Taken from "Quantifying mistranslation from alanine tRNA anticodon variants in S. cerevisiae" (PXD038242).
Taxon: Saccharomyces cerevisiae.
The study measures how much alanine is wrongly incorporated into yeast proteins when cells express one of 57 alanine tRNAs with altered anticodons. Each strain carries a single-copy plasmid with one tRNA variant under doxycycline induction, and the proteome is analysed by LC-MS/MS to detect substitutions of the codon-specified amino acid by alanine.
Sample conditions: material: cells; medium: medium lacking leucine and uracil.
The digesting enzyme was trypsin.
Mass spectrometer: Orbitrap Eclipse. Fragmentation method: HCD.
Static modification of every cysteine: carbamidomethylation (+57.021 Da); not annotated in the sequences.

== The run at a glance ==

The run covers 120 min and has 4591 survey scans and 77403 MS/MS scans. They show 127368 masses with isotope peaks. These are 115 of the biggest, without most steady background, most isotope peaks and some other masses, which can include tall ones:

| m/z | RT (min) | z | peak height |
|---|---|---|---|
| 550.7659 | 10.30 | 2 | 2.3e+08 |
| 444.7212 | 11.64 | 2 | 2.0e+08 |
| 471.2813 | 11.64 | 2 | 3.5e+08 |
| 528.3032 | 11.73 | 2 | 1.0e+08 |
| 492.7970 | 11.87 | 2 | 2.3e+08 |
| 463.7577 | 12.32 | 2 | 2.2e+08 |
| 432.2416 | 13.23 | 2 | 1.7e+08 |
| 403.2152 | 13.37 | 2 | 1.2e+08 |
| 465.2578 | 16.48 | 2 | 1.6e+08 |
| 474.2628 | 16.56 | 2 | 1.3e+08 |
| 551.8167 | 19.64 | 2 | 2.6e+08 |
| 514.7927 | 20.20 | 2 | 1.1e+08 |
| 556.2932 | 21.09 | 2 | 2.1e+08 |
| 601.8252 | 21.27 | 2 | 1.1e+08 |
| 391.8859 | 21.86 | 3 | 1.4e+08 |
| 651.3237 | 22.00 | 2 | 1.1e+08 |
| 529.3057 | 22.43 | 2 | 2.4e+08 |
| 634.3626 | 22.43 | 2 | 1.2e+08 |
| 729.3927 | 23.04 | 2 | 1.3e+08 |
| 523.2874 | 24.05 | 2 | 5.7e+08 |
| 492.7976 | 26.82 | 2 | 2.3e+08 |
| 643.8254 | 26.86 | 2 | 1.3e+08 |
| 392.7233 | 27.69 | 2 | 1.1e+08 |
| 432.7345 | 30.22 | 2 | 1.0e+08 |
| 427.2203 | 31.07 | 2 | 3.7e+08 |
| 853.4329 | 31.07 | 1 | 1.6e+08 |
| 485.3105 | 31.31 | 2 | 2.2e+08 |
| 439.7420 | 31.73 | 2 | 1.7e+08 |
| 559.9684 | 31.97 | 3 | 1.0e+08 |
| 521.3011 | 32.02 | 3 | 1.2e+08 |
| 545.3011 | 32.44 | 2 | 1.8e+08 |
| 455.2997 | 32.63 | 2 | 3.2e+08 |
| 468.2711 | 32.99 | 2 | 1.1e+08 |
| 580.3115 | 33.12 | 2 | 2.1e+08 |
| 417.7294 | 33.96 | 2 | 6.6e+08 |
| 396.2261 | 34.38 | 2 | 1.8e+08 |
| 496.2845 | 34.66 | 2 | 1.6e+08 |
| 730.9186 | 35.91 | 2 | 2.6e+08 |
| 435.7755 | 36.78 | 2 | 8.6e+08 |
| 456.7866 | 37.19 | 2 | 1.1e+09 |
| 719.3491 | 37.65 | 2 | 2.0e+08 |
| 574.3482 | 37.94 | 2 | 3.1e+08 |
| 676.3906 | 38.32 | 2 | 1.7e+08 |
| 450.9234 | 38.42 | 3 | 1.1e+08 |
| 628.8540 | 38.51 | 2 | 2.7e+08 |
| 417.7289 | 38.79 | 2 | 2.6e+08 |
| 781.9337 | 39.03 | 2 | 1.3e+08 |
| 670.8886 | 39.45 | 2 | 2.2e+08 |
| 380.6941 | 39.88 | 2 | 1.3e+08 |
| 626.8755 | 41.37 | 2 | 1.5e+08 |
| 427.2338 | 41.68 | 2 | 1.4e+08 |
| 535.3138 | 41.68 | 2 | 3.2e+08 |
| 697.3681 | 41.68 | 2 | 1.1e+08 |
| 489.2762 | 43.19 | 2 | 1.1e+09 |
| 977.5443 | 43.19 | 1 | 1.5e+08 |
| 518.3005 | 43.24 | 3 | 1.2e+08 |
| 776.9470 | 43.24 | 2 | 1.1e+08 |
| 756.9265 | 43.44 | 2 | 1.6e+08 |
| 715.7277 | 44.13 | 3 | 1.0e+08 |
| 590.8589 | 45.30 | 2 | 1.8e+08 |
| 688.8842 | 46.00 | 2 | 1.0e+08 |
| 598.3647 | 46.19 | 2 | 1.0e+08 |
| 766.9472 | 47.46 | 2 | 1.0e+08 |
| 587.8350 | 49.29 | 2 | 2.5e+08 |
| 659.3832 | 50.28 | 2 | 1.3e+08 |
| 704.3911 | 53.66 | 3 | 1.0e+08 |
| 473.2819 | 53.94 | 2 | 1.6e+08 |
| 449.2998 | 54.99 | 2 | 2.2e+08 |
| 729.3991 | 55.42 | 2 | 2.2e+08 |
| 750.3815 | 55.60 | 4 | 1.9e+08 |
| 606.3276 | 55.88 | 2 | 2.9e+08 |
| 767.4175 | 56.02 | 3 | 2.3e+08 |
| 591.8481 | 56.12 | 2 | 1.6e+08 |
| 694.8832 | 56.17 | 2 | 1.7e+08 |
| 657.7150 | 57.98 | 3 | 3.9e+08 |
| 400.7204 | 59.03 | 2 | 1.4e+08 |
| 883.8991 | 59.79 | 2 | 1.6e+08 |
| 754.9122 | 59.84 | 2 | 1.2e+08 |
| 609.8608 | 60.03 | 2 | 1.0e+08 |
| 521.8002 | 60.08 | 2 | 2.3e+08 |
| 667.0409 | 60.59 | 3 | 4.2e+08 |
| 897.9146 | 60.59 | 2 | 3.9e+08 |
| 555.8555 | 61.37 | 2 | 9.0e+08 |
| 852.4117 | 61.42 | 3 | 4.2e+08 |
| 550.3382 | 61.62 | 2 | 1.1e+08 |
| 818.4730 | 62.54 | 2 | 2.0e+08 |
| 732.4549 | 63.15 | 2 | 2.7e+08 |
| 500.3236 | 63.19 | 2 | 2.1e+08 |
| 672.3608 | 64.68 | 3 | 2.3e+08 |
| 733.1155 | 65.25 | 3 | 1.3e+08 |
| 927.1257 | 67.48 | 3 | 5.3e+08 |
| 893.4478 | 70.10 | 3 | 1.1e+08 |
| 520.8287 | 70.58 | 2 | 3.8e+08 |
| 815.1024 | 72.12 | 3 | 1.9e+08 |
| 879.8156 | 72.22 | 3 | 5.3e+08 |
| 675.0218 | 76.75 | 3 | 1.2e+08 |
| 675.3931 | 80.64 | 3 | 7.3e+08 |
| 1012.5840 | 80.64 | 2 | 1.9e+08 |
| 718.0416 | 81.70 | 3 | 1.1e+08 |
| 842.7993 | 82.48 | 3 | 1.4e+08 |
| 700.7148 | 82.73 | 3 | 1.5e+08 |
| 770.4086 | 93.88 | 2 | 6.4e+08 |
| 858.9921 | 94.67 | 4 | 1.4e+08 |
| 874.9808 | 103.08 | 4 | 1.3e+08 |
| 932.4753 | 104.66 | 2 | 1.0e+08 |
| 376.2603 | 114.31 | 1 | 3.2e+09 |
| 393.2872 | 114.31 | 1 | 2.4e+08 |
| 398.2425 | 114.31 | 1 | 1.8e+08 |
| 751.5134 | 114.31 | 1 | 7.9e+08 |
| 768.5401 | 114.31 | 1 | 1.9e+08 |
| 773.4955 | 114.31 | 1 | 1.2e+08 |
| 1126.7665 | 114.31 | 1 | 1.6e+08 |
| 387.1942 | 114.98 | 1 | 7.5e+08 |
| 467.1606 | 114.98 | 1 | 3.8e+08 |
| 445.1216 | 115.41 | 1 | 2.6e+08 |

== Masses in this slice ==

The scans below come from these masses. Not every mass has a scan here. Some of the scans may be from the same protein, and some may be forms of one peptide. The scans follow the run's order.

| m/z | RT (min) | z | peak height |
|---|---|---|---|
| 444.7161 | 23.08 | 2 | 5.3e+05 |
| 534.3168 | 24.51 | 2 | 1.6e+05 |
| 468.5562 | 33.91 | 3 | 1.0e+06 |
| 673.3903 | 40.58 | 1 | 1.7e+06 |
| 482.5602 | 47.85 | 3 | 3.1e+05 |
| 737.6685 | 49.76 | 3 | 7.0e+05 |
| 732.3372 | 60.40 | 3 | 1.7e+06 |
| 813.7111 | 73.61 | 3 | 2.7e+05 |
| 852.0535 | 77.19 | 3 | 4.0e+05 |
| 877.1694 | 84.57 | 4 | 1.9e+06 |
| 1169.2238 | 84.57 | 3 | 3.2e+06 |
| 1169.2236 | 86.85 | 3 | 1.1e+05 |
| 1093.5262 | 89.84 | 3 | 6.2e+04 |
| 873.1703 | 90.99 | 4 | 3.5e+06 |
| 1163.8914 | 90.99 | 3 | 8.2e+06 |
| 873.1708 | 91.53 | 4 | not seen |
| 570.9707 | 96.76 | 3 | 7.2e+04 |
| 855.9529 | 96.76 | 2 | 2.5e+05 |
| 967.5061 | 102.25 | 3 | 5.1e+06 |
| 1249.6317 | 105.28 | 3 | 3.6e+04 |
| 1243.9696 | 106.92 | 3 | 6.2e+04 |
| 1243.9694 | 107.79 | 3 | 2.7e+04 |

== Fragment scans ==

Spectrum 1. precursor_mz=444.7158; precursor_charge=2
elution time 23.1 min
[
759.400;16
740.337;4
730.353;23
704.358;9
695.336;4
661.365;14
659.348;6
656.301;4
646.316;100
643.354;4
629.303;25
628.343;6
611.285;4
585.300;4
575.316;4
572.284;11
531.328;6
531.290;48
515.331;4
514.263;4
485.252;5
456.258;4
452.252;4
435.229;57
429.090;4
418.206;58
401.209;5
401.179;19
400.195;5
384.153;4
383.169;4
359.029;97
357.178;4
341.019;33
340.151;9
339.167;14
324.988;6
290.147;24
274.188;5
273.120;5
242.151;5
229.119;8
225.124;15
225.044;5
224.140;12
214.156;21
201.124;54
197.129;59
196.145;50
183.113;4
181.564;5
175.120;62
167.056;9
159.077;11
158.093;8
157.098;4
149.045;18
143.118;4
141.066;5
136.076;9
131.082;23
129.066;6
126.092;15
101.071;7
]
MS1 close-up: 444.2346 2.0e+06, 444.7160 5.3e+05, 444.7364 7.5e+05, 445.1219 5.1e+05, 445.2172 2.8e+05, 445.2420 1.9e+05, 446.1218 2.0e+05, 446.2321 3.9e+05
Annotated peaks:
y1 +R: 175.120
y3 +YF: 485.252
y4 +S: 572.284
y5 +G: 629.303
y6 +T: 730.353
b2 +SA: 159.077
y1-NH3: 158.093
b2-H2O: 141.066
a2: 131.082
Imm-Y: 136.076
Proposed peptide: SATGSYFR
Posterior probability: 99%

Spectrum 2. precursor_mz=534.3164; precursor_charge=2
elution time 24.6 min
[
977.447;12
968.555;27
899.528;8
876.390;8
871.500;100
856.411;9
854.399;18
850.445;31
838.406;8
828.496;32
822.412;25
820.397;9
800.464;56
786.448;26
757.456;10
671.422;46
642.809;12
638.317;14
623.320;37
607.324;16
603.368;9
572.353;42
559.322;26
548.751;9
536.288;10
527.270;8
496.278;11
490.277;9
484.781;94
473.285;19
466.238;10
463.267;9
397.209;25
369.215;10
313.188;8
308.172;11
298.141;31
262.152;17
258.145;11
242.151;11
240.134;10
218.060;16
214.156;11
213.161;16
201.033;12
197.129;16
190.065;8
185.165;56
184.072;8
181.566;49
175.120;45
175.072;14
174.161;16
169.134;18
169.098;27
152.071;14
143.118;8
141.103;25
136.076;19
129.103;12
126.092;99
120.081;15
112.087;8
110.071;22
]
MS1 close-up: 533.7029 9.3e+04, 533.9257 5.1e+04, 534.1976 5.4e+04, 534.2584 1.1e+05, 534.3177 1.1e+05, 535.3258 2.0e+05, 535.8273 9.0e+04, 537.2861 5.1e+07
Annotated peaks:
y1 +R: 175.120
y3 +K(ac)Q: 473.285
y4 +V: 572.353
y5 +V: 671.422
y6 +E: 800.464
y7 +A: 871.500
y8 +P: 968.555
y8 2+: 484.781
b2 +VP: 197.129
b4 +AE: 397.209
b5 +V: 496.278
a2: 169.134
a4: 369.215
PAE internal: 298.141
Imm-R-NH3: 112.087
Imm-K(ac)-NH3: 126.092
Imm-K(ac): 143.118
Proposed peptide: VPAEVVK(ac)QR
Posterior probability: 99%

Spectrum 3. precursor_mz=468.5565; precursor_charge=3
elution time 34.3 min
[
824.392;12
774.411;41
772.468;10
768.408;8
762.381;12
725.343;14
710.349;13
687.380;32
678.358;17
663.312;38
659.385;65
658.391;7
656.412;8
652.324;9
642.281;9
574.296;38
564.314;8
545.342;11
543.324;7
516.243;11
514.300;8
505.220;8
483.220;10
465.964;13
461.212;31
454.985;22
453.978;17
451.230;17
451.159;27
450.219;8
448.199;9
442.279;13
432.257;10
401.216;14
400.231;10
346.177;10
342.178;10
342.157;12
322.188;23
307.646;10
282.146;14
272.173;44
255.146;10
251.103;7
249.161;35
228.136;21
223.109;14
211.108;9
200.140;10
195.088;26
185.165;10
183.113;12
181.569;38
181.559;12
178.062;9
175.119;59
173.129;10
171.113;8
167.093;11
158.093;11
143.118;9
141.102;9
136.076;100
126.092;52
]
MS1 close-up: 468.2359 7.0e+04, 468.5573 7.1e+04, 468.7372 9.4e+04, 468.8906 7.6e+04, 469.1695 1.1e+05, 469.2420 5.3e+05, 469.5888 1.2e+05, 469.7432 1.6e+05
Annotated peaks:
y1 +R: 175.119
y2 +P: 272.173
y3 +E: 401.216
y4 +D: 516.243
y5 +F: 663.312
y6 +V: 762.381
y7 2+ +H: 450.219
b2 +GH: 195.088
b3 +F: 342.157
b4 +Y: 505.220
b5 +H: 642.281
y1-NH3: 158.093
y2-NH3: 255.146
a2: 167.093
HFY internal: 448.199
Imm-Y: 136.076
Proposed peptide: GHFYHVFDEPR
Posterior probability: 99%
Probably co-isolated: YSLLNGDR [z=2] - b2 251.103, y4 461.212, y5 574.296, y6 687.380, y7 774.411

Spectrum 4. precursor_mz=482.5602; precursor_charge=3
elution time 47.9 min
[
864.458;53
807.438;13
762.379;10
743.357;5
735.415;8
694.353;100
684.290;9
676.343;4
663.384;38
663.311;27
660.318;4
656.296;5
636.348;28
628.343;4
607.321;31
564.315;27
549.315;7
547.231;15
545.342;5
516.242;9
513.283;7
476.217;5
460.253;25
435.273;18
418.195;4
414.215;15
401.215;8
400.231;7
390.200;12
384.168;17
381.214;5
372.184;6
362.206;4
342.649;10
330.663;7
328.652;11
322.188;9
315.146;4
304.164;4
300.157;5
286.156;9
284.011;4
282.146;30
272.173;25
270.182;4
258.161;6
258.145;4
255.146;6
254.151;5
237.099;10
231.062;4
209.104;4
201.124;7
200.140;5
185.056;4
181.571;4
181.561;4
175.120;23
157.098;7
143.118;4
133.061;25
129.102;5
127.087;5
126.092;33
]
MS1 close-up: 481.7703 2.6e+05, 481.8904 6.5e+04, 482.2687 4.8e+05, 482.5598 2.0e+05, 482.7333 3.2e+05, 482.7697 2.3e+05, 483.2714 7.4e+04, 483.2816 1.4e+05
Relative to scan 3, the neutral mass is about 42.01 Da heavier. Recurring here: that scan's y1, y2, y3, y4, y5 and y6. Shifted by that mass: that scan's b2 to 237.099, b3 to 384.168, b4 to 547.231, b5 to 684.290.
Annotated peaks:
y1 +R: 175.120
y2 +P: 272.173
y3 +E: 401.215
y4 +D: 516.242
y5 +F: 663.311
y6 +V: 762.379
b2 +(ac)-GH: 237.099
b3 +F: 384.168
b4 +Y: 547.231
b5 +H: 684.290
b5 2+: 342.649
y2-NH3: 255.146
a2: 209.104
a5: 656.296
Proposed peptide: (ac)-GHFYHVFDEPR
Posterior probability: 85%

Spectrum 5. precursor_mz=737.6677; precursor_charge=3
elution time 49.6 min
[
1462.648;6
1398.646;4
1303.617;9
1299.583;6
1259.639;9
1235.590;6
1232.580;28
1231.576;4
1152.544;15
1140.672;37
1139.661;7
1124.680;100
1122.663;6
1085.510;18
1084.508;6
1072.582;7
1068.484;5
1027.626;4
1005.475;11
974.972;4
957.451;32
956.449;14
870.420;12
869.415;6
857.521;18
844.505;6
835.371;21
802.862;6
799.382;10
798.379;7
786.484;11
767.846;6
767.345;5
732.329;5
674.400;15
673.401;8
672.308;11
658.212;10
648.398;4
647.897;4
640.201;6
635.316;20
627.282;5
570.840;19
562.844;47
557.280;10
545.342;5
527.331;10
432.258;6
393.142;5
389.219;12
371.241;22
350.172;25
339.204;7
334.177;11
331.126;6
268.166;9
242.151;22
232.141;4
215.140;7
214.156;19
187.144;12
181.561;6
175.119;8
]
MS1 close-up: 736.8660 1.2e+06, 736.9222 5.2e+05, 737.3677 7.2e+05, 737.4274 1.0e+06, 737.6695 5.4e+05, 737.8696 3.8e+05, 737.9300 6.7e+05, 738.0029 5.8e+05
Annotated peaks:
y1 +R: 175.119
y2 +G: 232.141
y5 +STH: 557.280
y6 +D: 672.308
y7 +Y: 835.371
y8 +K(ac): 1005.475
y9 +F: 1152.544
y10 +M(ox): 1299.583
y11 +Y: 1462.648
y12 2+ +A: 767.345
y13 2+ +A: 802.862
b2 +IT: 215.140
y10-CH4SO: 1235.590
y11-CH4SO: 1398.646
b7-NH3: 732.329
a2: 187.144
y12 2+ iso1: 767.846
Proposed peptide: ITNDYAAYM(ox)FK(ac)YDSTHGR
Posterior probability: 99%

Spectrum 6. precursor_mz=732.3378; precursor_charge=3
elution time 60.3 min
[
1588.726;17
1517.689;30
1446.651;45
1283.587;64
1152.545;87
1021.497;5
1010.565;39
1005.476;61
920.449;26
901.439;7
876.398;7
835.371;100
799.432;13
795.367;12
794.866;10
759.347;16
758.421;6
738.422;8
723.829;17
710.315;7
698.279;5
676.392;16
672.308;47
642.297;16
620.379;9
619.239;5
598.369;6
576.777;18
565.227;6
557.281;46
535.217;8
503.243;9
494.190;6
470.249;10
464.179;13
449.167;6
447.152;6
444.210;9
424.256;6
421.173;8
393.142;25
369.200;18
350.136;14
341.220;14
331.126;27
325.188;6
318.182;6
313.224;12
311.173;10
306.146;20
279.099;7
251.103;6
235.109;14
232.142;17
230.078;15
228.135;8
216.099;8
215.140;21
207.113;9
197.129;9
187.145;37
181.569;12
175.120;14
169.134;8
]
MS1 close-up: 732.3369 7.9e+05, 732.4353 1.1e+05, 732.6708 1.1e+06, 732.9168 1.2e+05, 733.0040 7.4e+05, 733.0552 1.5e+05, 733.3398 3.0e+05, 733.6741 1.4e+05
Compared with scan 5, this peptide measures about 15.99 Da lighter. Shared peaks include scan 5's b2, y1, y2, y5, y6, y7, y8 and y9. Moved by the same mass, divided by the ion's charge: scan 5's y10 to 1283.587, y11 to 1446.651, y12 2+ to 759.347, y13 2+ to 794.866.
Annotated peaks:
y1 +R: 175.120
y2 +G: 232.142
y3 +H: 369.200
y4 +T: 470.249
y5 +S: 557.281
y6 +D: 672.308
y7 +Y: 835.371
y8 +K(ac): 1005.476
y8 2+: 503.243
y9 +F: 1152.545
y9 2+: 576.777
y10 +M: 1283.587
y10 2+: 642.297
y11 +Y: 1446.651
y11 2+: 723.829
y12 +A: 1517.689
y12 2+: 759.347
y13 +A: 1588.726
y13 2+: 794.866
y14 2+ +Y: 876.398
b2 +IT: 215.140
b4 +ND: 444.210
b2-H2O: 197.129
b3-H2O: 311.173
a2: 187.145
YA-CO internal: 207.113
TN internal: 216.099
ND internal: 230.078
YA internal: 235.109
DY-CO internal: 251.103
DY internal: 279.099
YAA internal: 306.146
FK(ac) internal: 318.182
TND internal: 331.126
DYA internal: 350.136
NDY internal: 393.142
DYAA internal: 421.173
NDYA internal: 464.179
TNDY internal: 494.190
y13 2+ iso1: 795.367
Proposed peptide: ITNDYAAYMFK(ac)YDSTHGR
Posterior probability: 99%

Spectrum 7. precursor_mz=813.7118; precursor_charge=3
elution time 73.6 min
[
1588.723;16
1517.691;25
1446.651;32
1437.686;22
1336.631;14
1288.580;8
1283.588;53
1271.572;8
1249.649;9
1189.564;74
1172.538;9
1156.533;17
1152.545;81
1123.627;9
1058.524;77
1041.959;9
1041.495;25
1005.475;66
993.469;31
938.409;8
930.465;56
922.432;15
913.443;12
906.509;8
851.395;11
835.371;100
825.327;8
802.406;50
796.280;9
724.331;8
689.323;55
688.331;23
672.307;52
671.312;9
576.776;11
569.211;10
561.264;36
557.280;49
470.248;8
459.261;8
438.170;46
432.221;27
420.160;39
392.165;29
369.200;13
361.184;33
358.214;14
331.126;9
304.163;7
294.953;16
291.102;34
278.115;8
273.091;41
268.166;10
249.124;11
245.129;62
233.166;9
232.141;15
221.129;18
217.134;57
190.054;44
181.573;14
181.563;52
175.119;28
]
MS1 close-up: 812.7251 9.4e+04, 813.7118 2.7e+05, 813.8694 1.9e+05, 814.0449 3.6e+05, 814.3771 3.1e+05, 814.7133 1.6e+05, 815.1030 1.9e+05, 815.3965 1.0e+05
Against scan 6, this peptide measures about 244.12 Da heavier. Recurring here: scan 6's y7, y8, y9, y9 2+, y10, y11, y12 and y13. Moved by the same mass: that scan's b2 to 459.261 (b4 here), b4 to 688.331 (b6 here).
Annotated peaks:
y1 +R: 175.119
y2 +G: 232.141
y3 +H: 369.200
y4 +T: 470.248
y5 +S: 557.280
y6 +D: 672.307
y7 +Y: 835.371
y8 +K(ac): 1005.475
y9 +F: 1152.545
y9 2+: 576.776
y10 +M: 1283.588
y11 +Y: 1446.651
y12 +A: 1517.691
y13 +A: 1588.723
b2 +PF: 245.129
b3 +I: 358.214
b4 +T: 459.261
b6 +ND: 688.331
b7 +Y: 851.395
b8 +A: 922.432
b9 +A: 993.469
b10 +Y: 1156.533
b6-NH3: 671.312
a2: 217.134
TND internal: 331.126
Proposed peptide: PFITNDYAAYMFK(ac)YDSTHGR
Posterior probability: 99%

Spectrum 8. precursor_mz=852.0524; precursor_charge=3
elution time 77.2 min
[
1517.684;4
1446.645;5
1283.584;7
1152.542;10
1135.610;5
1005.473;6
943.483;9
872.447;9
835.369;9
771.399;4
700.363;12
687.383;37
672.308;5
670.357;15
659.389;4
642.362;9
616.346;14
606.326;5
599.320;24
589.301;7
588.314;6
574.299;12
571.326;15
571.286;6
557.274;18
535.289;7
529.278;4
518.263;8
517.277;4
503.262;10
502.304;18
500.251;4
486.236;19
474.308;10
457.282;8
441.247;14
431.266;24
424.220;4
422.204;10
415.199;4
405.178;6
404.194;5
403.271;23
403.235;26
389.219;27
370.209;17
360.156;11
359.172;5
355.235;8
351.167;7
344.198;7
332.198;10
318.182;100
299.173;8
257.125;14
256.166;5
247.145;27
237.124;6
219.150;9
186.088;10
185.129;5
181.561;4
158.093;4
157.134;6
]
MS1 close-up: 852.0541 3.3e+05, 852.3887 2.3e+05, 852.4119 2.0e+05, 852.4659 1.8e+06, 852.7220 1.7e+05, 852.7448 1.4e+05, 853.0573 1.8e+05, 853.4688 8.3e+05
Relative to scan 7, this peptide measures about 115.02 Da heavier. The peaks in common include that scan's y5, y6, y7, y8, y9, y10, y11 and y12. Moved by the same mass: that scan's b2 to 360.156 (b3 here).
Annotated peaks:
y5: 557.274
y6 +D: 672.308
y7 +Y: 835.369
y8 +K(ac): 1005.473
y9 +F: 1152.542
y10 +M: 1283.584
y11 +Y: 1446.645
y12 +A: 1517.684
b3 +DPF: 360.156
y1-NH3: 158.093
Proposed peptide: DPFITNDYAAYMFK(ac)YDSTHGR
Posterior probability: 90%

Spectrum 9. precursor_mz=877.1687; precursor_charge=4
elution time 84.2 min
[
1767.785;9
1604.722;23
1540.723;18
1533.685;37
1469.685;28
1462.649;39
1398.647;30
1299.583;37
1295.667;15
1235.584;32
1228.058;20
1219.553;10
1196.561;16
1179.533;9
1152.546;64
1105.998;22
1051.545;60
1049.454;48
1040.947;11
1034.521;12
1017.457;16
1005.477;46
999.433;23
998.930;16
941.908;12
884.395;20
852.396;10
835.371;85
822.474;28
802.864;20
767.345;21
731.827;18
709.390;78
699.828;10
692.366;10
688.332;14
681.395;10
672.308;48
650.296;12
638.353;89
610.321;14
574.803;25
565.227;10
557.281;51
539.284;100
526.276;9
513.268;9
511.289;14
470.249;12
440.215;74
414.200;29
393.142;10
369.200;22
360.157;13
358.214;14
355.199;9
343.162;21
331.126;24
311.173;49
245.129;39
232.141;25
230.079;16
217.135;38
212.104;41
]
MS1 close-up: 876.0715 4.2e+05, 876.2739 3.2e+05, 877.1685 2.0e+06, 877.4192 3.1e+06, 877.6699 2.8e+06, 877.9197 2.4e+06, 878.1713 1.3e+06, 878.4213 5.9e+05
Against scan 5, this peptide measures about 1294.66 Da heavier. Recurring here: scan 5's y6, y7, y8, y9, y10, y11, y12 2+ and y13 2+.
Annotated peaks:
y2 +GR: 232.141
y3 +H: 369.200
y4 +T: 470.249
y5 +S: 557.281
y6 +D: 672.308
y7 +Y: 835.371
y8 +K(ac): 1005.477
y9 +F: 1152.546
y10 +M(ox): 1299.583
y10 2+: 650.296
y11 +Y: 1462.649
y11 2+: 731.827
y12 +A: 1533.685
y12 2+: 767.345
y13 +A: 1604.722
y13 2+: 802.864
y14 +Y: 1767.785
y14 2+: 884.395
y15 2+ +D: 941.908
y16 2+ +N: 998.930
y17 2+ +T: 1049.454
y18 2+ +I: 1105.998
y19 2+ +F: 1179.533
y20 2+ +P: 1228.058
b2 +PN: 212.104
b3 +V: 311.173
b4 +E: 440.215
b5 +V: 539.284
b6 +V: 638.353
b7 +A: 709.390
b8 +L: 822.474
b10 +ND: 1051.545
b12 +PF: 1295.667
y10-CH4SO: 1235.584
y11-CH4SO: 1398.647
y11-CH4SO 2+: 699.828
y12-CH4SO: 1469.685
y13-CH4SO: 1540.723
y14-CH4SO 2+: 852.396
y17-CH4SO 2+: 1017.457
y17-NH3 2+: 1040.947
y20-NH3 2+: 1219.553
b7-NH3: 692.366
b10-NH3: 1034.521
a5: 511.289
a7: 681.395
PF-CO internal: 217.135
ND internal: 230.079
PF internal: 245.129
TND internal: 331.126
NVE internal: 343.162
PFI internal: 358.214
DPF internal: 360.157
NDY internal: 393.142
ALND internal: 414.200
PFITND internal: 688.332
y16 2+ iso1: 999.433
Proposed peptide: PNVEVVALNDPFITNDYAAYM(ox)FK(ac)YDSTHGR
Posterior probability: 99%

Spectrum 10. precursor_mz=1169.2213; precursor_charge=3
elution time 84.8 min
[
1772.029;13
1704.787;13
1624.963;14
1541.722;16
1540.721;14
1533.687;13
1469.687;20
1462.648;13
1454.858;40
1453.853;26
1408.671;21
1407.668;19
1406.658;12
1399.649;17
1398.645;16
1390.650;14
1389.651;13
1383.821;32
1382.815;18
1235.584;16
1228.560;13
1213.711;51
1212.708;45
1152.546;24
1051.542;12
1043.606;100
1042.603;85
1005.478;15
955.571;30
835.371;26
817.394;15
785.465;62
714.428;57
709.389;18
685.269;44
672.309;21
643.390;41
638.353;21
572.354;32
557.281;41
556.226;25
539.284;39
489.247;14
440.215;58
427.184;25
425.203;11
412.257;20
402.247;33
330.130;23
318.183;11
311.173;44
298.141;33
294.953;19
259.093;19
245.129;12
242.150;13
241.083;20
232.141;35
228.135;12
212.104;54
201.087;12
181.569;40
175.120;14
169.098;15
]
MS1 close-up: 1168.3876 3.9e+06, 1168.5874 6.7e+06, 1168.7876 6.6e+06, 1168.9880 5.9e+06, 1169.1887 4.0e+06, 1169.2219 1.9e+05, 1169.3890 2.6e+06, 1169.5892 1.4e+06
Same neutral mass as scan 9, in a different charge state. Shared peaks include that scan's y2, y5, y6, y7, y8, y9, y11 and y12.
Annotated peaks:
y1 +R: 175.120
y2 +G: 232.141
y5 +STH: 557.281
y6 +D: 672.309
y7 +Y: 835.371
y8 +K(ac): 1005.478
y9 +F: 1152.546
y11 +YM(ox): 1462.648
y12 +A: 1533.687
y29 2+: 1704.787
b2 +PN: 212.104
b3 +V: 311.173
b4 +E: 440.215
b5 +V: 539.284
b6 +V: 638.353
b7 +A: 709.389
b10 +LND: 1051.542
y10-CH4SO: 1235.584
y11-CH4SO: 1398.645
y12-CH4SO: 1469.687
y13-CH4SO: 1540.721
b24-H2O 2+: 1408.671
y11-CH4SO iso1: 1399.649
y13-CH4SO iso1: 1541.722
Proposed peptide: PNVEVVALNDPFITNDYAAYM(ox)FK(ac)YDSTHGR
Posterior probability: 99%

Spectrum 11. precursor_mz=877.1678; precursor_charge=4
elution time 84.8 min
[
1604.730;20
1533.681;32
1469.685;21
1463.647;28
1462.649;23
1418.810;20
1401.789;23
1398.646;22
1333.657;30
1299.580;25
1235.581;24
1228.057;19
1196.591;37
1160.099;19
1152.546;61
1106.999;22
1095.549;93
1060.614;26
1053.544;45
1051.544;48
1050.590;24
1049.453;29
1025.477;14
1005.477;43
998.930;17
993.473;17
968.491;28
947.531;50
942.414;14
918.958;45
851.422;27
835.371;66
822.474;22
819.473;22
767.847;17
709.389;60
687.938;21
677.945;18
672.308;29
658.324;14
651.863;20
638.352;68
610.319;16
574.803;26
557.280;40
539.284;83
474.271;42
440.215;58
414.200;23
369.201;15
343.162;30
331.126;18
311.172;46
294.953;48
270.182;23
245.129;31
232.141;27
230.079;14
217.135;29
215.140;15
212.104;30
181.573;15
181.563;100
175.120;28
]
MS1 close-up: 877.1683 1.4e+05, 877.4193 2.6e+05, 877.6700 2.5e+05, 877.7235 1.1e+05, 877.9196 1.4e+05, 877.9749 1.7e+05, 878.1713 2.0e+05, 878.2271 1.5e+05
The same neutral mass as scan 10, in a different charge state and at about the same time. The peaks in common include that scan's y2, y5, y6, y7, y8, y9, y11 and y12.
Annotated peaks:
y1 +R: 175.120
y2 +G: 232.141
y3 +H: 369.201
y5 +ST: 557.280
y6 +D: 672.308
y7 +Y: 835.371
y8 +K(ac): 1005.477
y9 +F: 1152.546
y10 +M(ox): 1299.580
y11 +Y: 1462.649
y12 +A: 1533.681
y13 +A: 1604.730
y16 2+ +NDY: 998.930
y17 2+ +T: 1049.453
y20 2+ +PFI: 1228.057
b2 +PN: 212.104
b3 +V: 311.172
b4 +E: 440.215
b5 +V: 539.284
b6 +V: 638.352
b7 +A: 709.389
b8 +L: 822.474
b10 +ND: 1051.544
y10-CH4SO: 1235.581
y11-CH4SO: 1398.646
y12-CH4SO: 1469.685
IT internal: 215.140
PF-CO internal: 217.135
ND internal: 230.079
PF internal: 245.129
VVA internal: 270.182
TND internal: 331.126
NVE internal: 343.162
ALND internal: 414.200
y11 iso1: 1463.647
Proposed peptide: PNVEVVALNDPFITNDYAAYM(ox)FK(ac)YDSTHGR
Posterior probability: 99%

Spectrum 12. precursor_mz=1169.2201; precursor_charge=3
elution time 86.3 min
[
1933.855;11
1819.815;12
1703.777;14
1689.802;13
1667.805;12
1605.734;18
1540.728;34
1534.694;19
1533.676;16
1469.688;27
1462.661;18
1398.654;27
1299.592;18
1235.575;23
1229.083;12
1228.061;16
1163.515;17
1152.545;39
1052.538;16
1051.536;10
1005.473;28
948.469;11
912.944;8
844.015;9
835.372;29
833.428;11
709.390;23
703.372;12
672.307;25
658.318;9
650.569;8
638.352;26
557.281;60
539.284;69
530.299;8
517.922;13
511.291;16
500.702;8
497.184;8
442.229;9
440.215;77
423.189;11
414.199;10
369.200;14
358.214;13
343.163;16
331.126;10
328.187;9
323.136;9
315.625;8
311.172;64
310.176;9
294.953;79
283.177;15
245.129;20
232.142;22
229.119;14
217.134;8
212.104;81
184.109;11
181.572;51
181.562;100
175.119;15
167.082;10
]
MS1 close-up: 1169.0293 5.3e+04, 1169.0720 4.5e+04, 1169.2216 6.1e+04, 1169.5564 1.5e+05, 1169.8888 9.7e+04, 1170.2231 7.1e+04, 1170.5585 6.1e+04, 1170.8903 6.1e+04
The same precursor as scan 10. Shared peaks include that scan's y1, y2, y5, y6, y7, y8, y9 and y12.
Annotated peaks:
y1 +R: 175.119
y2 +G: 232.142
y3 +H: 369.200
y5 +ST: 557.281
y6 +D: 672.307
y7 +Y: 835.372
y8 +K(ac): 1005.473
y9 +F: 1152.545
y10 +M(ox): 1299.592
y12 +AY: 1533.676
y20 2+: 1228.061
b2 +PN: 212.104
b3 +V: 311.172
b4 +E: 440.215
b5 +V: 539.284
b6 +V: 638.352
b7 +A: 709.390
b10 +LND: 1051.536
y10-CH4SO: 1235.575
y11-CH4SO: 1398.654
y12-CH4SO: 1469.688
y13-CH4SO: 1540.728
y14-CH4SO: 1703.777
b4-NH3: 423.189
a2: 184.109
a3: 283.177
a5: 511.291
PF-CO internal: 217.134
VE internal: 229.119
PF internal: 245.129
VEV-H2O internal: 310.176
VEV internal: 328.187
TND internal: 331.126
NVE internal: 343.163
PFI internal: 358.214
ALND internal: 414.199
NVEV internal: 442.229
Proposed peptide: PNVEVVALNDPFITNDYAAYM(ox)FK(ac)YDSTHGR
Posterior probability: 99%

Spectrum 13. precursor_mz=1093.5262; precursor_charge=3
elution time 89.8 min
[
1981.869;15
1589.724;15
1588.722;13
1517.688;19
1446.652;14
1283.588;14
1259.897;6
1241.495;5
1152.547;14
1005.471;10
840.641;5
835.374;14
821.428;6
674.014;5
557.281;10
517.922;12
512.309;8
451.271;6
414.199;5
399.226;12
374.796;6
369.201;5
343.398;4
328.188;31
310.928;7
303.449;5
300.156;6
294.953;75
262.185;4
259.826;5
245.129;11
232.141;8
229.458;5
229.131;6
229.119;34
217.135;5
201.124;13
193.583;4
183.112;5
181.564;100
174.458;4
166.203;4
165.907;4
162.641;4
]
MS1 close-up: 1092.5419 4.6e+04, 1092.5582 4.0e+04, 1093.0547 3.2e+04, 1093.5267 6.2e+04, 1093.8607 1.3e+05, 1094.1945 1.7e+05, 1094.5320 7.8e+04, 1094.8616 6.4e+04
Relative to scan 8, the neutral mass is about 724.42 Da heavier. The peaks in common include that scan's y5, y7, y8, y9, y10, y11 and y12.
Annotated peaks:
y2 +GR: 232.141
y3 +H: 369.201
y5 +ST: 557.281
y7 +YD: 835.374
y8 +K(ac): 1005.471
y9 +F: 1152.547
y10 +M: 1283.588
y11 +Y: 1446.652
y12 +A: 1517.688
y13 +A: 1588.722
b2 +VE: 229.119
b3 +V: 328.188
a2: 201.124
EVVA internal: 399.226
ALND internal: 414.199
y13 iso1: 1589.724
Proposed peptide: VEVVALNDPFITNDYAAYMFK(ac)YDSTHGR
Posterior probability: 90%

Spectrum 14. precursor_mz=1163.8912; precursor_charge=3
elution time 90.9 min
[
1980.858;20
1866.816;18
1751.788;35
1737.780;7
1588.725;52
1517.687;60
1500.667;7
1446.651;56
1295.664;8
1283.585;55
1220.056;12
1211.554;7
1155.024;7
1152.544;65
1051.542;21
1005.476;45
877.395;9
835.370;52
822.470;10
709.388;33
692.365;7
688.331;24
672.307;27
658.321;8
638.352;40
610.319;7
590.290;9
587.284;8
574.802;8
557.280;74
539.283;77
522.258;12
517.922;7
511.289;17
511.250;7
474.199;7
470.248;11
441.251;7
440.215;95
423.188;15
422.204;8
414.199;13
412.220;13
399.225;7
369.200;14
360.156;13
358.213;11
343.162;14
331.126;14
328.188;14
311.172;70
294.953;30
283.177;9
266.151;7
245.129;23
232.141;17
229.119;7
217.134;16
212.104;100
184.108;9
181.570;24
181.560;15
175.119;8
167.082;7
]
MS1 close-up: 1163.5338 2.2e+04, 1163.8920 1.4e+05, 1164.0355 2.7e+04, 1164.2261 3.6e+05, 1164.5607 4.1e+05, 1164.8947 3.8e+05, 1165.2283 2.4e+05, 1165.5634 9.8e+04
Compared with scan 12, this peptide measures about 15.99 Da lighter. Recurring here: scan 12's y1, y2, y3, y5, y6, y7, y8 and y9. Moved by the same mass, divided by the ion's charge: that scan's y10 to 1283.585, y12 to 1517.687, y20 2+ to 1220.056.
Annotated peaks:
y1 +R: 175.119
y2 +G: 232.141
y3 +H: 369.200
y4 +T: 470.248
y5 +S: 557.280
y6 +D: 672.307
y7 +Y: 835.370
y8 +K(ac): 1005.476
y9 +F: 1152.544
y10 +M: 1283.585
y11 +Y: 1446.651
y12 +A: 1517.687
y13 +A: 1588.725
y14 +Y: 1751.788
y15 +D: 1866.816
y16 +N: 1980.858
y20 2+: 1220.056
b2 +PN: 212.104
b3 +V: 311.172
b4 +E: 440.215
b5 +V: 539.283
b6 +V: 638.352
b7 +A: 709.388
b8 +L: 822.470
b10 +ND: 1051.542
b12 +PF: 1295.664
y12-NH3: 1500.667
y20-NH3 2+: 1211.554
b4-H2O: 422.204
b4-NH3: 423.188
b5-NH3: 522.258
b7-NH3: 692.365
a2: 184.108
a3: 283.177
a4: 412.220
a5: 511.289
PF-CO internal: 217.134
VE internal: 229.119
PF internal: 245.129
VEV internal: 328.188
TND internal: 331.126
NVE internal: 343.162
PFI internal: 358.213
DPF internal: 360.156
EVVA internal: 399.225
ALND internal: 414.199
NDPF internal: 474.199
PFITND internal: 688.331
Proposed peptide: PNVEVVALNDPFITNDYAAYMFK(ac)YDSTHGR
Posterior probability: 99%

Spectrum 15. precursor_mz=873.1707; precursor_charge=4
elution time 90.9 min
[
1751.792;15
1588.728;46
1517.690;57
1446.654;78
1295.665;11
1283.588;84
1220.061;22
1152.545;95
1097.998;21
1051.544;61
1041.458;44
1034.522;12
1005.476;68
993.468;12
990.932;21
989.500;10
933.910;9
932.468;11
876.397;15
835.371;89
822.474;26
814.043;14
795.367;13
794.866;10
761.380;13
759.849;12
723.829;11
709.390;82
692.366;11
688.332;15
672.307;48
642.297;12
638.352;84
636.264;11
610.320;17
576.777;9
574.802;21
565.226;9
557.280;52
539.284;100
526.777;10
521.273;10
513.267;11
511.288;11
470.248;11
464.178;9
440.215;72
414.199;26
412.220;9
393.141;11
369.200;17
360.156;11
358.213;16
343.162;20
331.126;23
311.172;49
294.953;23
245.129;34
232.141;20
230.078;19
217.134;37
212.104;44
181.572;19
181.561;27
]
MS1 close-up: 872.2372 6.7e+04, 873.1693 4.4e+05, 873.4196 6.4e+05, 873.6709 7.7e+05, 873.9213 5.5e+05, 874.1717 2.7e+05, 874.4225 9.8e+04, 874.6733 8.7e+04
The same neutral mass as scan 14, at another charge and at about the same time. The peaks in common include scan 14's y8, y9, y10, y11, y12, y13, y14 and y20 2+.
Annotated peaks:
y2 +GR: 232.141
y3 +H: 369.200
y4 +T: 470.248
y5 +S: 557.280
y6 +D: 672.307
y7 +Y: 835.371
y8 +K(ac): 1005.476
y9 +F: 1152.545
y9 2+: 576.777
y10 +M: 1283.588
y10 2+: 642.297
y11 +Y: 1446.654
y11 2+: 723.829
y12 +A: 1517.690
y13 +A: 1588.728
y13 2+: 794.866
y14 +Y: 1751.792
y14 2+: 876.397
y15 2+ +D: 933.910
y16 2+ +N: 990.932
y17 2+ +T: 1041.458
y18 2+ +I: 1097.998
y20 2+ +PF: 1220.061
b2 +PN: 212.104
b3 +V: 311.172
b4 +E: 440.215
b5 +V: 539.284
b6 +V: 638.352
b7 +A: 709.390
b8 +L: 822.474
b10 +ND: 1051.544
b12 +PF: 1295.665
b5-H2O: 521.273
b7-NH3: 692.366
b10-NH3: 1034.522
a4: 412.220
a5: 511.288
PF-CO internal: 217.134
ND internal: 230.078
PF internal: 245.129
TND internal: 331.126
NVE internal: 343.162
PFI internal: 358.213
DPF internal: 360.156
NDY internal: 393.141
ALND internal: 414.199
NDYA internal: 464.178
PFITND internal: 688.332
y13 2+ iso1: 795.367
Proposed peptide: PNVEVVALNDPFITNDYAAYMFK(ac)YDSTHGR
Posterior probability: 99%

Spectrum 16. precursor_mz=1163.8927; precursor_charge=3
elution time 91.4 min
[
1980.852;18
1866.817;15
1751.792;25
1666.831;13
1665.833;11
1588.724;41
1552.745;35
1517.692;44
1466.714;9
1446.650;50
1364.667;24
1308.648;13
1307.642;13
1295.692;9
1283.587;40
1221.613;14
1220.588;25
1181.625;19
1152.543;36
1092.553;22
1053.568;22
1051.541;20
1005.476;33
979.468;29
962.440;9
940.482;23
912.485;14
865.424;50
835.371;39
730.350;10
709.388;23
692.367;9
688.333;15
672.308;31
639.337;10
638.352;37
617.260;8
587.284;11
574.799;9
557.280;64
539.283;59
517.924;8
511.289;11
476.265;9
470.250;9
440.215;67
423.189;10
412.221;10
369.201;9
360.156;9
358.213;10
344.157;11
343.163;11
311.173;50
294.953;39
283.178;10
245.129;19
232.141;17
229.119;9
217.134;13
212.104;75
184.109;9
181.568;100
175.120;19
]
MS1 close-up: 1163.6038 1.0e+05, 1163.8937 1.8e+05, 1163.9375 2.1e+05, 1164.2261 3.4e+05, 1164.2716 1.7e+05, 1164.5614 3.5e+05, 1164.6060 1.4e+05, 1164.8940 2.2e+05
Same neutral mass as scan 15, in a different charge state. Shared peaks include scan 15's y7, y8, y9, y10, y11, y12, y13 and y14.
Annotated peaks:
y1 +R: 175.120
y2 +G: 232.141
y3 +H: 369.201
y4 +T: 470.250
y5 +S: 557.280
y6 +D: 672.308
y7 +Y: 835.371
y8 +K(ac): 1005.476
y9 +F: 1152.543
y10 +M: 1283.587
y11 +Y: 1446.650
y12 +A: 1517.692
y13 +A: 1588.724
y14 +Y: 1751.792
y15 +D: 1866.817
y16 +N: 1980.852
b2 +PN: 212.104
b3 +V: 311.173
b4 +E: 440.215
b5 +V: 539.283
b6 +V: 638.352
b7 +A: 709.388
b10 +LND: 1051.541
b4-NH3: 423.189
b7-NH3: 692.367
a2: 184.109
a3: 283.178
a4: 412.221
a5: 511.289
PF-CO internal: 217.134
VE internal: 229.119
PF internal: 245.129
NVE internal: 343.163
PFI internal: 358.213
DPF internal: 360.156
PFITND internal: 688.333
Proposed peptide: PNVEVVALNDPFITNDYAAYMFK(ac)YDSTHGR
Posterior probability: 99%

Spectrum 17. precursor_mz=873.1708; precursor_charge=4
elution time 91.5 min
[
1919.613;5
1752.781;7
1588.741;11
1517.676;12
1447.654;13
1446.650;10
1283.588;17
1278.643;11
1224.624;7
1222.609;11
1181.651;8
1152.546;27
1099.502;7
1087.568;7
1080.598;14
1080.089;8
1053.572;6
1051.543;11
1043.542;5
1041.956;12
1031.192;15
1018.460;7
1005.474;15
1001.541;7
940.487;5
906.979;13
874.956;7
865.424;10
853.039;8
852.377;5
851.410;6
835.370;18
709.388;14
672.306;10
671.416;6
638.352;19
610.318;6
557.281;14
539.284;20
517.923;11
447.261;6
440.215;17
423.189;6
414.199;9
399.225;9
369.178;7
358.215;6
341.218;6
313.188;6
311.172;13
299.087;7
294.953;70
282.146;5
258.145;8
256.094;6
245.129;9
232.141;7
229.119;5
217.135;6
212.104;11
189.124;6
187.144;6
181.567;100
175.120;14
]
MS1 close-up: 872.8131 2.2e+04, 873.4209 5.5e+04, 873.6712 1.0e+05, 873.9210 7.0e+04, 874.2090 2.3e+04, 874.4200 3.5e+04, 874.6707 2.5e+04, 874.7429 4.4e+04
Same precursor as scan 15. Recurring here: that scan's y5, y6, y7, y8, y9, y10, y11 and y12.
Annotated peaks:
y1 +R: 175.120
y2 +G: 232.141
y5 +STH: 557.281
y6 +D: 672.306
y7 +Y: 835.370
y8 +K(ac): 1005.474
y9 +F: 1152.546
y10 +M: 1283.588
y11 +Y: 1446.650
y12 +A: 1517.676
b2 +PN: 212.104
b3 +V: 311.172
b4 +E: 440.215
b5 +V: 539.284
b6 +V: 638.352
b7 +A: 709.388
b10 +LND: 1051.543
b4-NH3: 423.189
b12-NH3: 1278.643
PFI internal: 358.215
EVVA internal: 399.225
ALND internal: 414.199
y11 iso1: 1447.654
Proposed peptide: PNVEVVALNDPFITNDYAAYMFK(ac)YDSTHGR
Posterior probability: 99%

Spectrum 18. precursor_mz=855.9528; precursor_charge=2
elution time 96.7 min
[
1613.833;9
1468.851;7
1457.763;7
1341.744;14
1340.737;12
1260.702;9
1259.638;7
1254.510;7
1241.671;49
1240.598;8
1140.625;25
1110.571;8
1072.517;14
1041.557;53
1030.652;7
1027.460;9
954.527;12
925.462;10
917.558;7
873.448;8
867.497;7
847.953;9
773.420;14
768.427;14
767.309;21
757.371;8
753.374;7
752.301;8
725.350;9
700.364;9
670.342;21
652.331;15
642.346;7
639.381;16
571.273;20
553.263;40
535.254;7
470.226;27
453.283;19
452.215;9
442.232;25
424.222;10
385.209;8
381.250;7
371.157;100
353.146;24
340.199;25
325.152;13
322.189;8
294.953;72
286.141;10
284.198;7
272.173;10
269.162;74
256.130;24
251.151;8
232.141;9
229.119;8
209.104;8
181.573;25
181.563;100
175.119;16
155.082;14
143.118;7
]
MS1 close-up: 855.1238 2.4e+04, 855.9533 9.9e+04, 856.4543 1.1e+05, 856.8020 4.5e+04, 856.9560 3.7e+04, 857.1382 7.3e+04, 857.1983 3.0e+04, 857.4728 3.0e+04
Annotated peaks:
y2 +HL: 269.162
y3 +A: 340.199
y4 +L: 453.283
y6 +SV: 639.381
y7 +E: 768.427
y8 +V: 867.497
y9 +S: 954.527
y10 +S: 1041.557
y11 +V: 1140.625
y12 +T: 1241.671
y13 +V: 1340.737
y16 +GTD: 1613.833
b2 +PG: 155.082
b3 +T: 256.130
b4 +D: 371.157
b5 +V: 470.226
b6 +T: 571.273
b7 +V: 670.342
b8 +S: 757.371
b11 +SVE: 1072.517
y2-H2O: 251.151
y3-H2O: 322.189
b4-H2O: 353.146
b5-H2O: 452.215
b6-H2O: 553.263
b7-H2O: 652.331
b10-H2O: 925.462
b13-H2O: 1240.598
a5: 442.232
a7: 642.346
AH internal: 209.104
VE internal: 229.119
VLA internal: 284.198
y13 iso1: 1341.744
Proposed peptide: PGTDVTVSSVESVLAHL
Posterior probability: 99%

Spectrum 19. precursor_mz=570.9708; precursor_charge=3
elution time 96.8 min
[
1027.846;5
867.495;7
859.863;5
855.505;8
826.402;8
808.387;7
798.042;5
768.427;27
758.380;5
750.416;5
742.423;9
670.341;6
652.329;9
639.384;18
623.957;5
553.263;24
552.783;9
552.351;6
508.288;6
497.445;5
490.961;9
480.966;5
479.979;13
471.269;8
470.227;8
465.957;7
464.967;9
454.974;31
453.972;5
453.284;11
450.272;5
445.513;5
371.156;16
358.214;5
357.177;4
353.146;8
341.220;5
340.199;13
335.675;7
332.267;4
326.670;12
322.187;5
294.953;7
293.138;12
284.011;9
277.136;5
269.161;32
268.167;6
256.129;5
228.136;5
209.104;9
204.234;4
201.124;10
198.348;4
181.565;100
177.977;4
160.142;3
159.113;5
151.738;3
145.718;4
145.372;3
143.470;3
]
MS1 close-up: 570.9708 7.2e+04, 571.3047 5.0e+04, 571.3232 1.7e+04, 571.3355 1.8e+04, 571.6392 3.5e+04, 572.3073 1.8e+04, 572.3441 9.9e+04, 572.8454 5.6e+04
Same neutral mass as scan 18, in a different charge state and at about the same time. Recurring here: scan 18's b5, b7, y2, y3, y4, y6, y7 and y8.
Annotated peaks:
y2 +HL: 269.161
y3 +A: 340.199
y4 +L: 453.284
y5 +V: 552.351
y6 +S: 639.384
y7 +E: 768.427
y8 +V: 867.495
b3 +PGT: 256.129
b4 +D: 371.156
b5 +V: 470.227
b7 +TV: 670.341
y3-H2O: 322.187
y7-H2O: 750.416
b4-H2O: 353.146
b6-H2O: 553.263
b7-H2O: 652.329
b9-H2O: 826.402
a3: 228.136
Proposed peptide: PGTDVTVSSVESVLAHL
Posterior probability: 99%

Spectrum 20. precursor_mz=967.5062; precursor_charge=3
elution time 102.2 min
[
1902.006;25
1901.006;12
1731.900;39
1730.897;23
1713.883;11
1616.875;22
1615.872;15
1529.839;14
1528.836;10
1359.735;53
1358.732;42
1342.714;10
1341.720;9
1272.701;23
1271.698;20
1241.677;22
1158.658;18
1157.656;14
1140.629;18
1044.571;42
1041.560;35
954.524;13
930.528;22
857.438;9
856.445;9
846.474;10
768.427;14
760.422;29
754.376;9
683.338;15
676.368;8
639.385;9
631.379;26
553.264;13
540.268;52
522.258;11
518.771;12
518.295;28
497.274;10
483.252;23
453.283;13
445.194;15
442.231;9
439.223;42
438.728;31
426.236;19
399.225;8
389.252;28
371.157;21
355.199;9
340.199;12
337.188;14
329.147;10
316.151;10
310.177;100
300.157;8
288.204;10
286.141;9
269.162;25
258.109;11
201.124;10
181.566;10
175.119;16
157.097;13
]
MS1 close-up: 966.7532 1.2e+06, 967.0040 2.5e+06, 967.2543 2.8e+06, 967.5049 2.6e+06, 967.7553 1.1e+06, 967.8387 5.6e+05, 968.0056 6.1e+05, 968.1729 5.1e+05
Compared with scan 18, the neutral mass is about 1189.61 Da heavier. Recurring here: scan 18's y3, y4, y6, y7, y9, y10, y11 and y12.
Annotated peaks:
y2 +HL: 269.162
y3 +A: 340.199
y4 +L: 453.283
y6 +SV: 639.385
y7 +E: 768.427
y9 +SV: 954.524
y10 +S: 1041.560
y11 +V: 1140.629
y12 +T: 1241.677
b7: 676.368
b8 +K(ac): 846.474
Proposed peptide: GIVTYAAK(ac)ETNPGTDVTVSSVESVLAHL
Posterior probability: 90%

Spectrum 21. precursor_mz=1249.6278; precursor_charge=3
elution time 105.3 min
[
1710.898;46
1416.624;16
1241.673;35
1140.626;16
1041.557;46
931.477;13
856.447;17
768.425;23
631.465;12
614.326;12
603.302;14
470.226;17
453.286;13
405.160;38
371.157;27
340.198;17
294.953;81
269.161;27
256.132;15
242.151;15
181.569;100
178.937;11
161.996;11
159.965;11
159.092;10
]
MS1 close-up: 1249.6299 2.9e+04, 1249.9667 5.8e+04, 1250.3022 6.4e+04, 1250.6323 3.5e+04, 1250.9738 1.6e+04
Compared with scan 20, the neutral mass is about 846.36 Da heavier. The peaks in common include that scan's y2, y3, y4, y7, y10, y11 and y12.
Annotated peaks:
y2 +HL: 269.161
y3 +A: 340.198
y4 +L: 453.286
y7 +ESV: 768.425
y10 +SSV: 1041.557
y11 +V: 1140.626
y12 +T: 1241.673
y17: 1710.898
b3 +WAM(ox): 405.160
b5 +VV: 603.302
AK(ac) internal: 242.151
PGT internal: 256.132
PGTD internal: 371.157
PGTDV internal: 470.226
Imm-W: 159.092
Proposed peptide: WAM(ox)VVEN(deam)GIVTYAAK(ac)ETNPGTDVTVSSVESVLAHL
Posterior probability: 75%
Runners-up: WAM(ox)VVENGIVTYAAK(ac)ETN(deam)PGTDVTVSSVESVLAHL, probability 5%; WAM(ox)VVENGIVTYAAK(ac)ETNPGTDVTVSSVESVLAHL picked at isotope +1, probability 5%
The 1 Da shift has two readings: isotope or deamidation.

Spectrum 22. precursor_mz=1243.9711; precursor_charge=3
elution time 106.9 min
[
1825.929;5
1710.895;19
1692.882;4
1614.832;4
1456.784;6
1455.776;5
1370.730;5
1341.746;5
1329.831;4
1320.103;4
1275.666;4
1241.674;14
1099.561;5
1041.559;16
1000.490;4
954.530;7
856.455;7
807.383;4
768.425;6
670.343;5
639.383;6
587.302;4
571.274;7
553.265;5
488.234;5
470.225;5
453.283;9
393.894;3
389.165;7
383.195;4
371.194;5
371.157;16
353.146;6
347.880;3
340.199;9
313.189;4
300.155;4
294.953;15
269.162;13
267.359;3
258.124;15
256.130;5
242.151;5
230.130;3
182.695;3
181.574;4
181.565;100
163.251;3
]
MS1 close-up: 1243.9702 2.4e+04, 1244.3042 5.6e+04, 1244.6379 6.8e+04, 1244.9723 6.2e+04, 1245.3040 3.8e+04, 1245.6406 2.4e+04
Relative to scan 20, this peptide measures about 829.39 Da heavier. The peaks in common include that scan's y2, y3, y4, y6, y7, y9, y10 and y12.
Annotated peaks:
y2 +HL: 269.162
y3 +A: 340.199
y4 +L: 453.283
y6 +SV: 639.383
y7 +E: 768.425
y9 +SV: 954.530
y10 +S: 1041.559
y12 +TV: 1241.674
y14 +DV: 1455.776
y17 +PGT: 1710.895
b2 +WA: 258.124
b3 +M: 389.165
b4 +V: 488.234
b5 +V: 587.302
b9: 1000.490
b10 +V: 1099.561
y17-H2O: 1692.882
b3-H2O: 371.157
b4-H2O: 470.225
a2: 230.130
AK(ac) internal: 242.151
PGT internal: 256.130
K(ac)E internal: 300.155
AAK(ac) internal: 313.189
AK(ac)E internal: 371.194
PGTDVT internal: 571.274
y14 iso1: 1456.784
Proposed peptide: WAMVVENGIVTYAAK(ac)ETNPGTDVTVSSVESVLAHL
Posterior probability: 90%

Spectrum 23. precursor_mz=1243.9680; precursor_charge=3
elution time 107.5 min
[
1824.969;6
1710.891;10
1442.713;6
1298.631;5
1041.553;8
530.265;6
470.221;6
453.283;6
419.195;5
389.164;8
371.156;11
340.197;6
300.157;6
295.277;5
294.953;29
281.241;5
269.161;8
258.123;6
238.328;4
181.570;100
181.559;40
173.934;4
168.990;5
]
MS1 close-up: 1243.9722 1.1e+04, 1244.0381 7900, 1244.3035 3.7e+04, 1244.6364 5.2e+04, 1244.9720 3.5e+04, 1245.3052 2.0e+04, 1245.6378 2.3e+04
The same precursor as scan 22. Shared peaks include scan 22's b2, b3, y2, y3, y4, y10 and y17.
Annotated peaks:
y2 +HL: 269.161
y3 +A: 340.197
y4 +L: 453.283
y10: 1041.553
y17: 1710.891
b2 +WA: 258.123
b3 +M: 389.164
b3-H2O: 371.156
b4-H2O: 470.221
Proposed peptide: WAMVVENGIVTYAAK(ac)ETNPGTDVTVSSVESVLAHL
Posterior probability: 60%

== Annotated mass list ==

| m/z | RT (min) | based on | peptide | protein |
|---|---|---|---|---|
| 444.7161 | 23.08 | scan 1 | SATGSYFR | CWH43 |
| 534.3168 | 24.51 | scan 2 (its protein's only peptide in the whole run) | VPAEVVK(ac)QR | PET8 (rests on one peptide) |
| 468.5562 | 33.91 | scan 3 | GHFYHVFDEPR | CWH43 |
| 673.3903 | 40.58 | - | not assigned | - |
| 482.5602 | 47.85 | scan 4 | (ac)-GHFYHVFDEPR | CWH43 |
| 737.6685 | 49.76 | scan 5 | ITNDYAAYM(ox)FK(ac)YDSTHGR | TDH3 |
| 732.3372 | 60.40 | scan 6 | ITNDYAAYMFK(ac)YDSTHGR | TDH3 |
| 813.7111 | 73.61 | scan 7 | PFITNDYAAYMFK(ac)YDSTHGR | TDH3 |
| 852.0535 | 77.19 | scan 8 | DPFITNDYAAYMFK(ac)YDSTHGR | TDH3 |
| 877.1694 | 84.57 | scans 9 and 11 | PNVEVVALNDPFITNDYAAYM(ox)FK(ac)YDSTHGR | TDH3 |
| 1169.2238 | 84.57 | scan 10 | PNVEVVALNDPFITNDYAAYM(ox)FK(ac)YDSTHGR | TDH3 |
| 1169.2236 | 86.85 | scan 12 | PNVEVVALNDPFITNDYAAYM(ox)FK(ac)YDSTHGR | TDH3 |
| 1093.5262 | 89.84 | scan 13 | VEVVALNDPFITNDYAAYMFK(ac)YDSTHGR | TDH3 |
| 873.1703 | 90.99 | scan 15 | PNVEVVALNDPFITNDYAAYMFK(ac)YDSTHGR | TDH3 |
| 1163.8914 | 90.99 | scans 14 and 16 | PNVEVVALNDPFITNDYAAYMFK(ac)YDSTHGR | TDH3 |
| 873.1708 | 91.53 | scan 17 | PNVEVVALNDPFITNDYAAYMFK(ac)YDSTHGR | TDH3 |
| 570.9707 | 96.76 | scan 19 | PGTDVTVSSVESVLAHL | AHP1 |
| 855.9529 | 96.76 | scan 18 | PGTDVTVSSVESVLAHL | AHP1 |
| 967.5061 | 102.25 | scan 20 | GIVTYAAK(ac)ETNPGTDVTVSSVESVLAHL | AHP1 |
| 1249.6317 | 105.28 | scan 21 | WAM(ox)VVEN(deam)GIVTYAAK(ac)ETNPGTDVTVSSVESVLAHL (uncertain) | AHP1 |
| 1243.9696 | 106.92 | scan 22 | WAMVVENGIVTYAAK(ac)ETNPGTDVTVSSVESVLAHL | AHP1 |
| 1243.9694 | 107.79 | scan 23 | WAMVVENGIVTYAAK(ac)ETNPGTDVTVSSVESVLAHL (uncertain) | AHP1, if the peptide is right |

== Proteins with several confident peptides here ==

- Scans 1, 3 and 4: 2 peptides of Protein CWH43 (CWH43, P25618). These scans cover residues 258-265 and 940-950 of its 953 residues.
- Scans 5, 6, 7, 8, 9, 10, 11, 12, 13, 14, 15, 16 and 17: 5 peptides of Glyceraldehyde-3-phosphate dehydrogenase 3 (TDH3, P00359). These scans cover residues 24-53 of its 332 residues.
- Scans 18, 19, 20, 21 and 22: 3 peptides of Peroxiredoxin AHP1 (AHP1, P38013). These scans cover residues 142-176 of its 176 residues. Scan 23 may belong here too.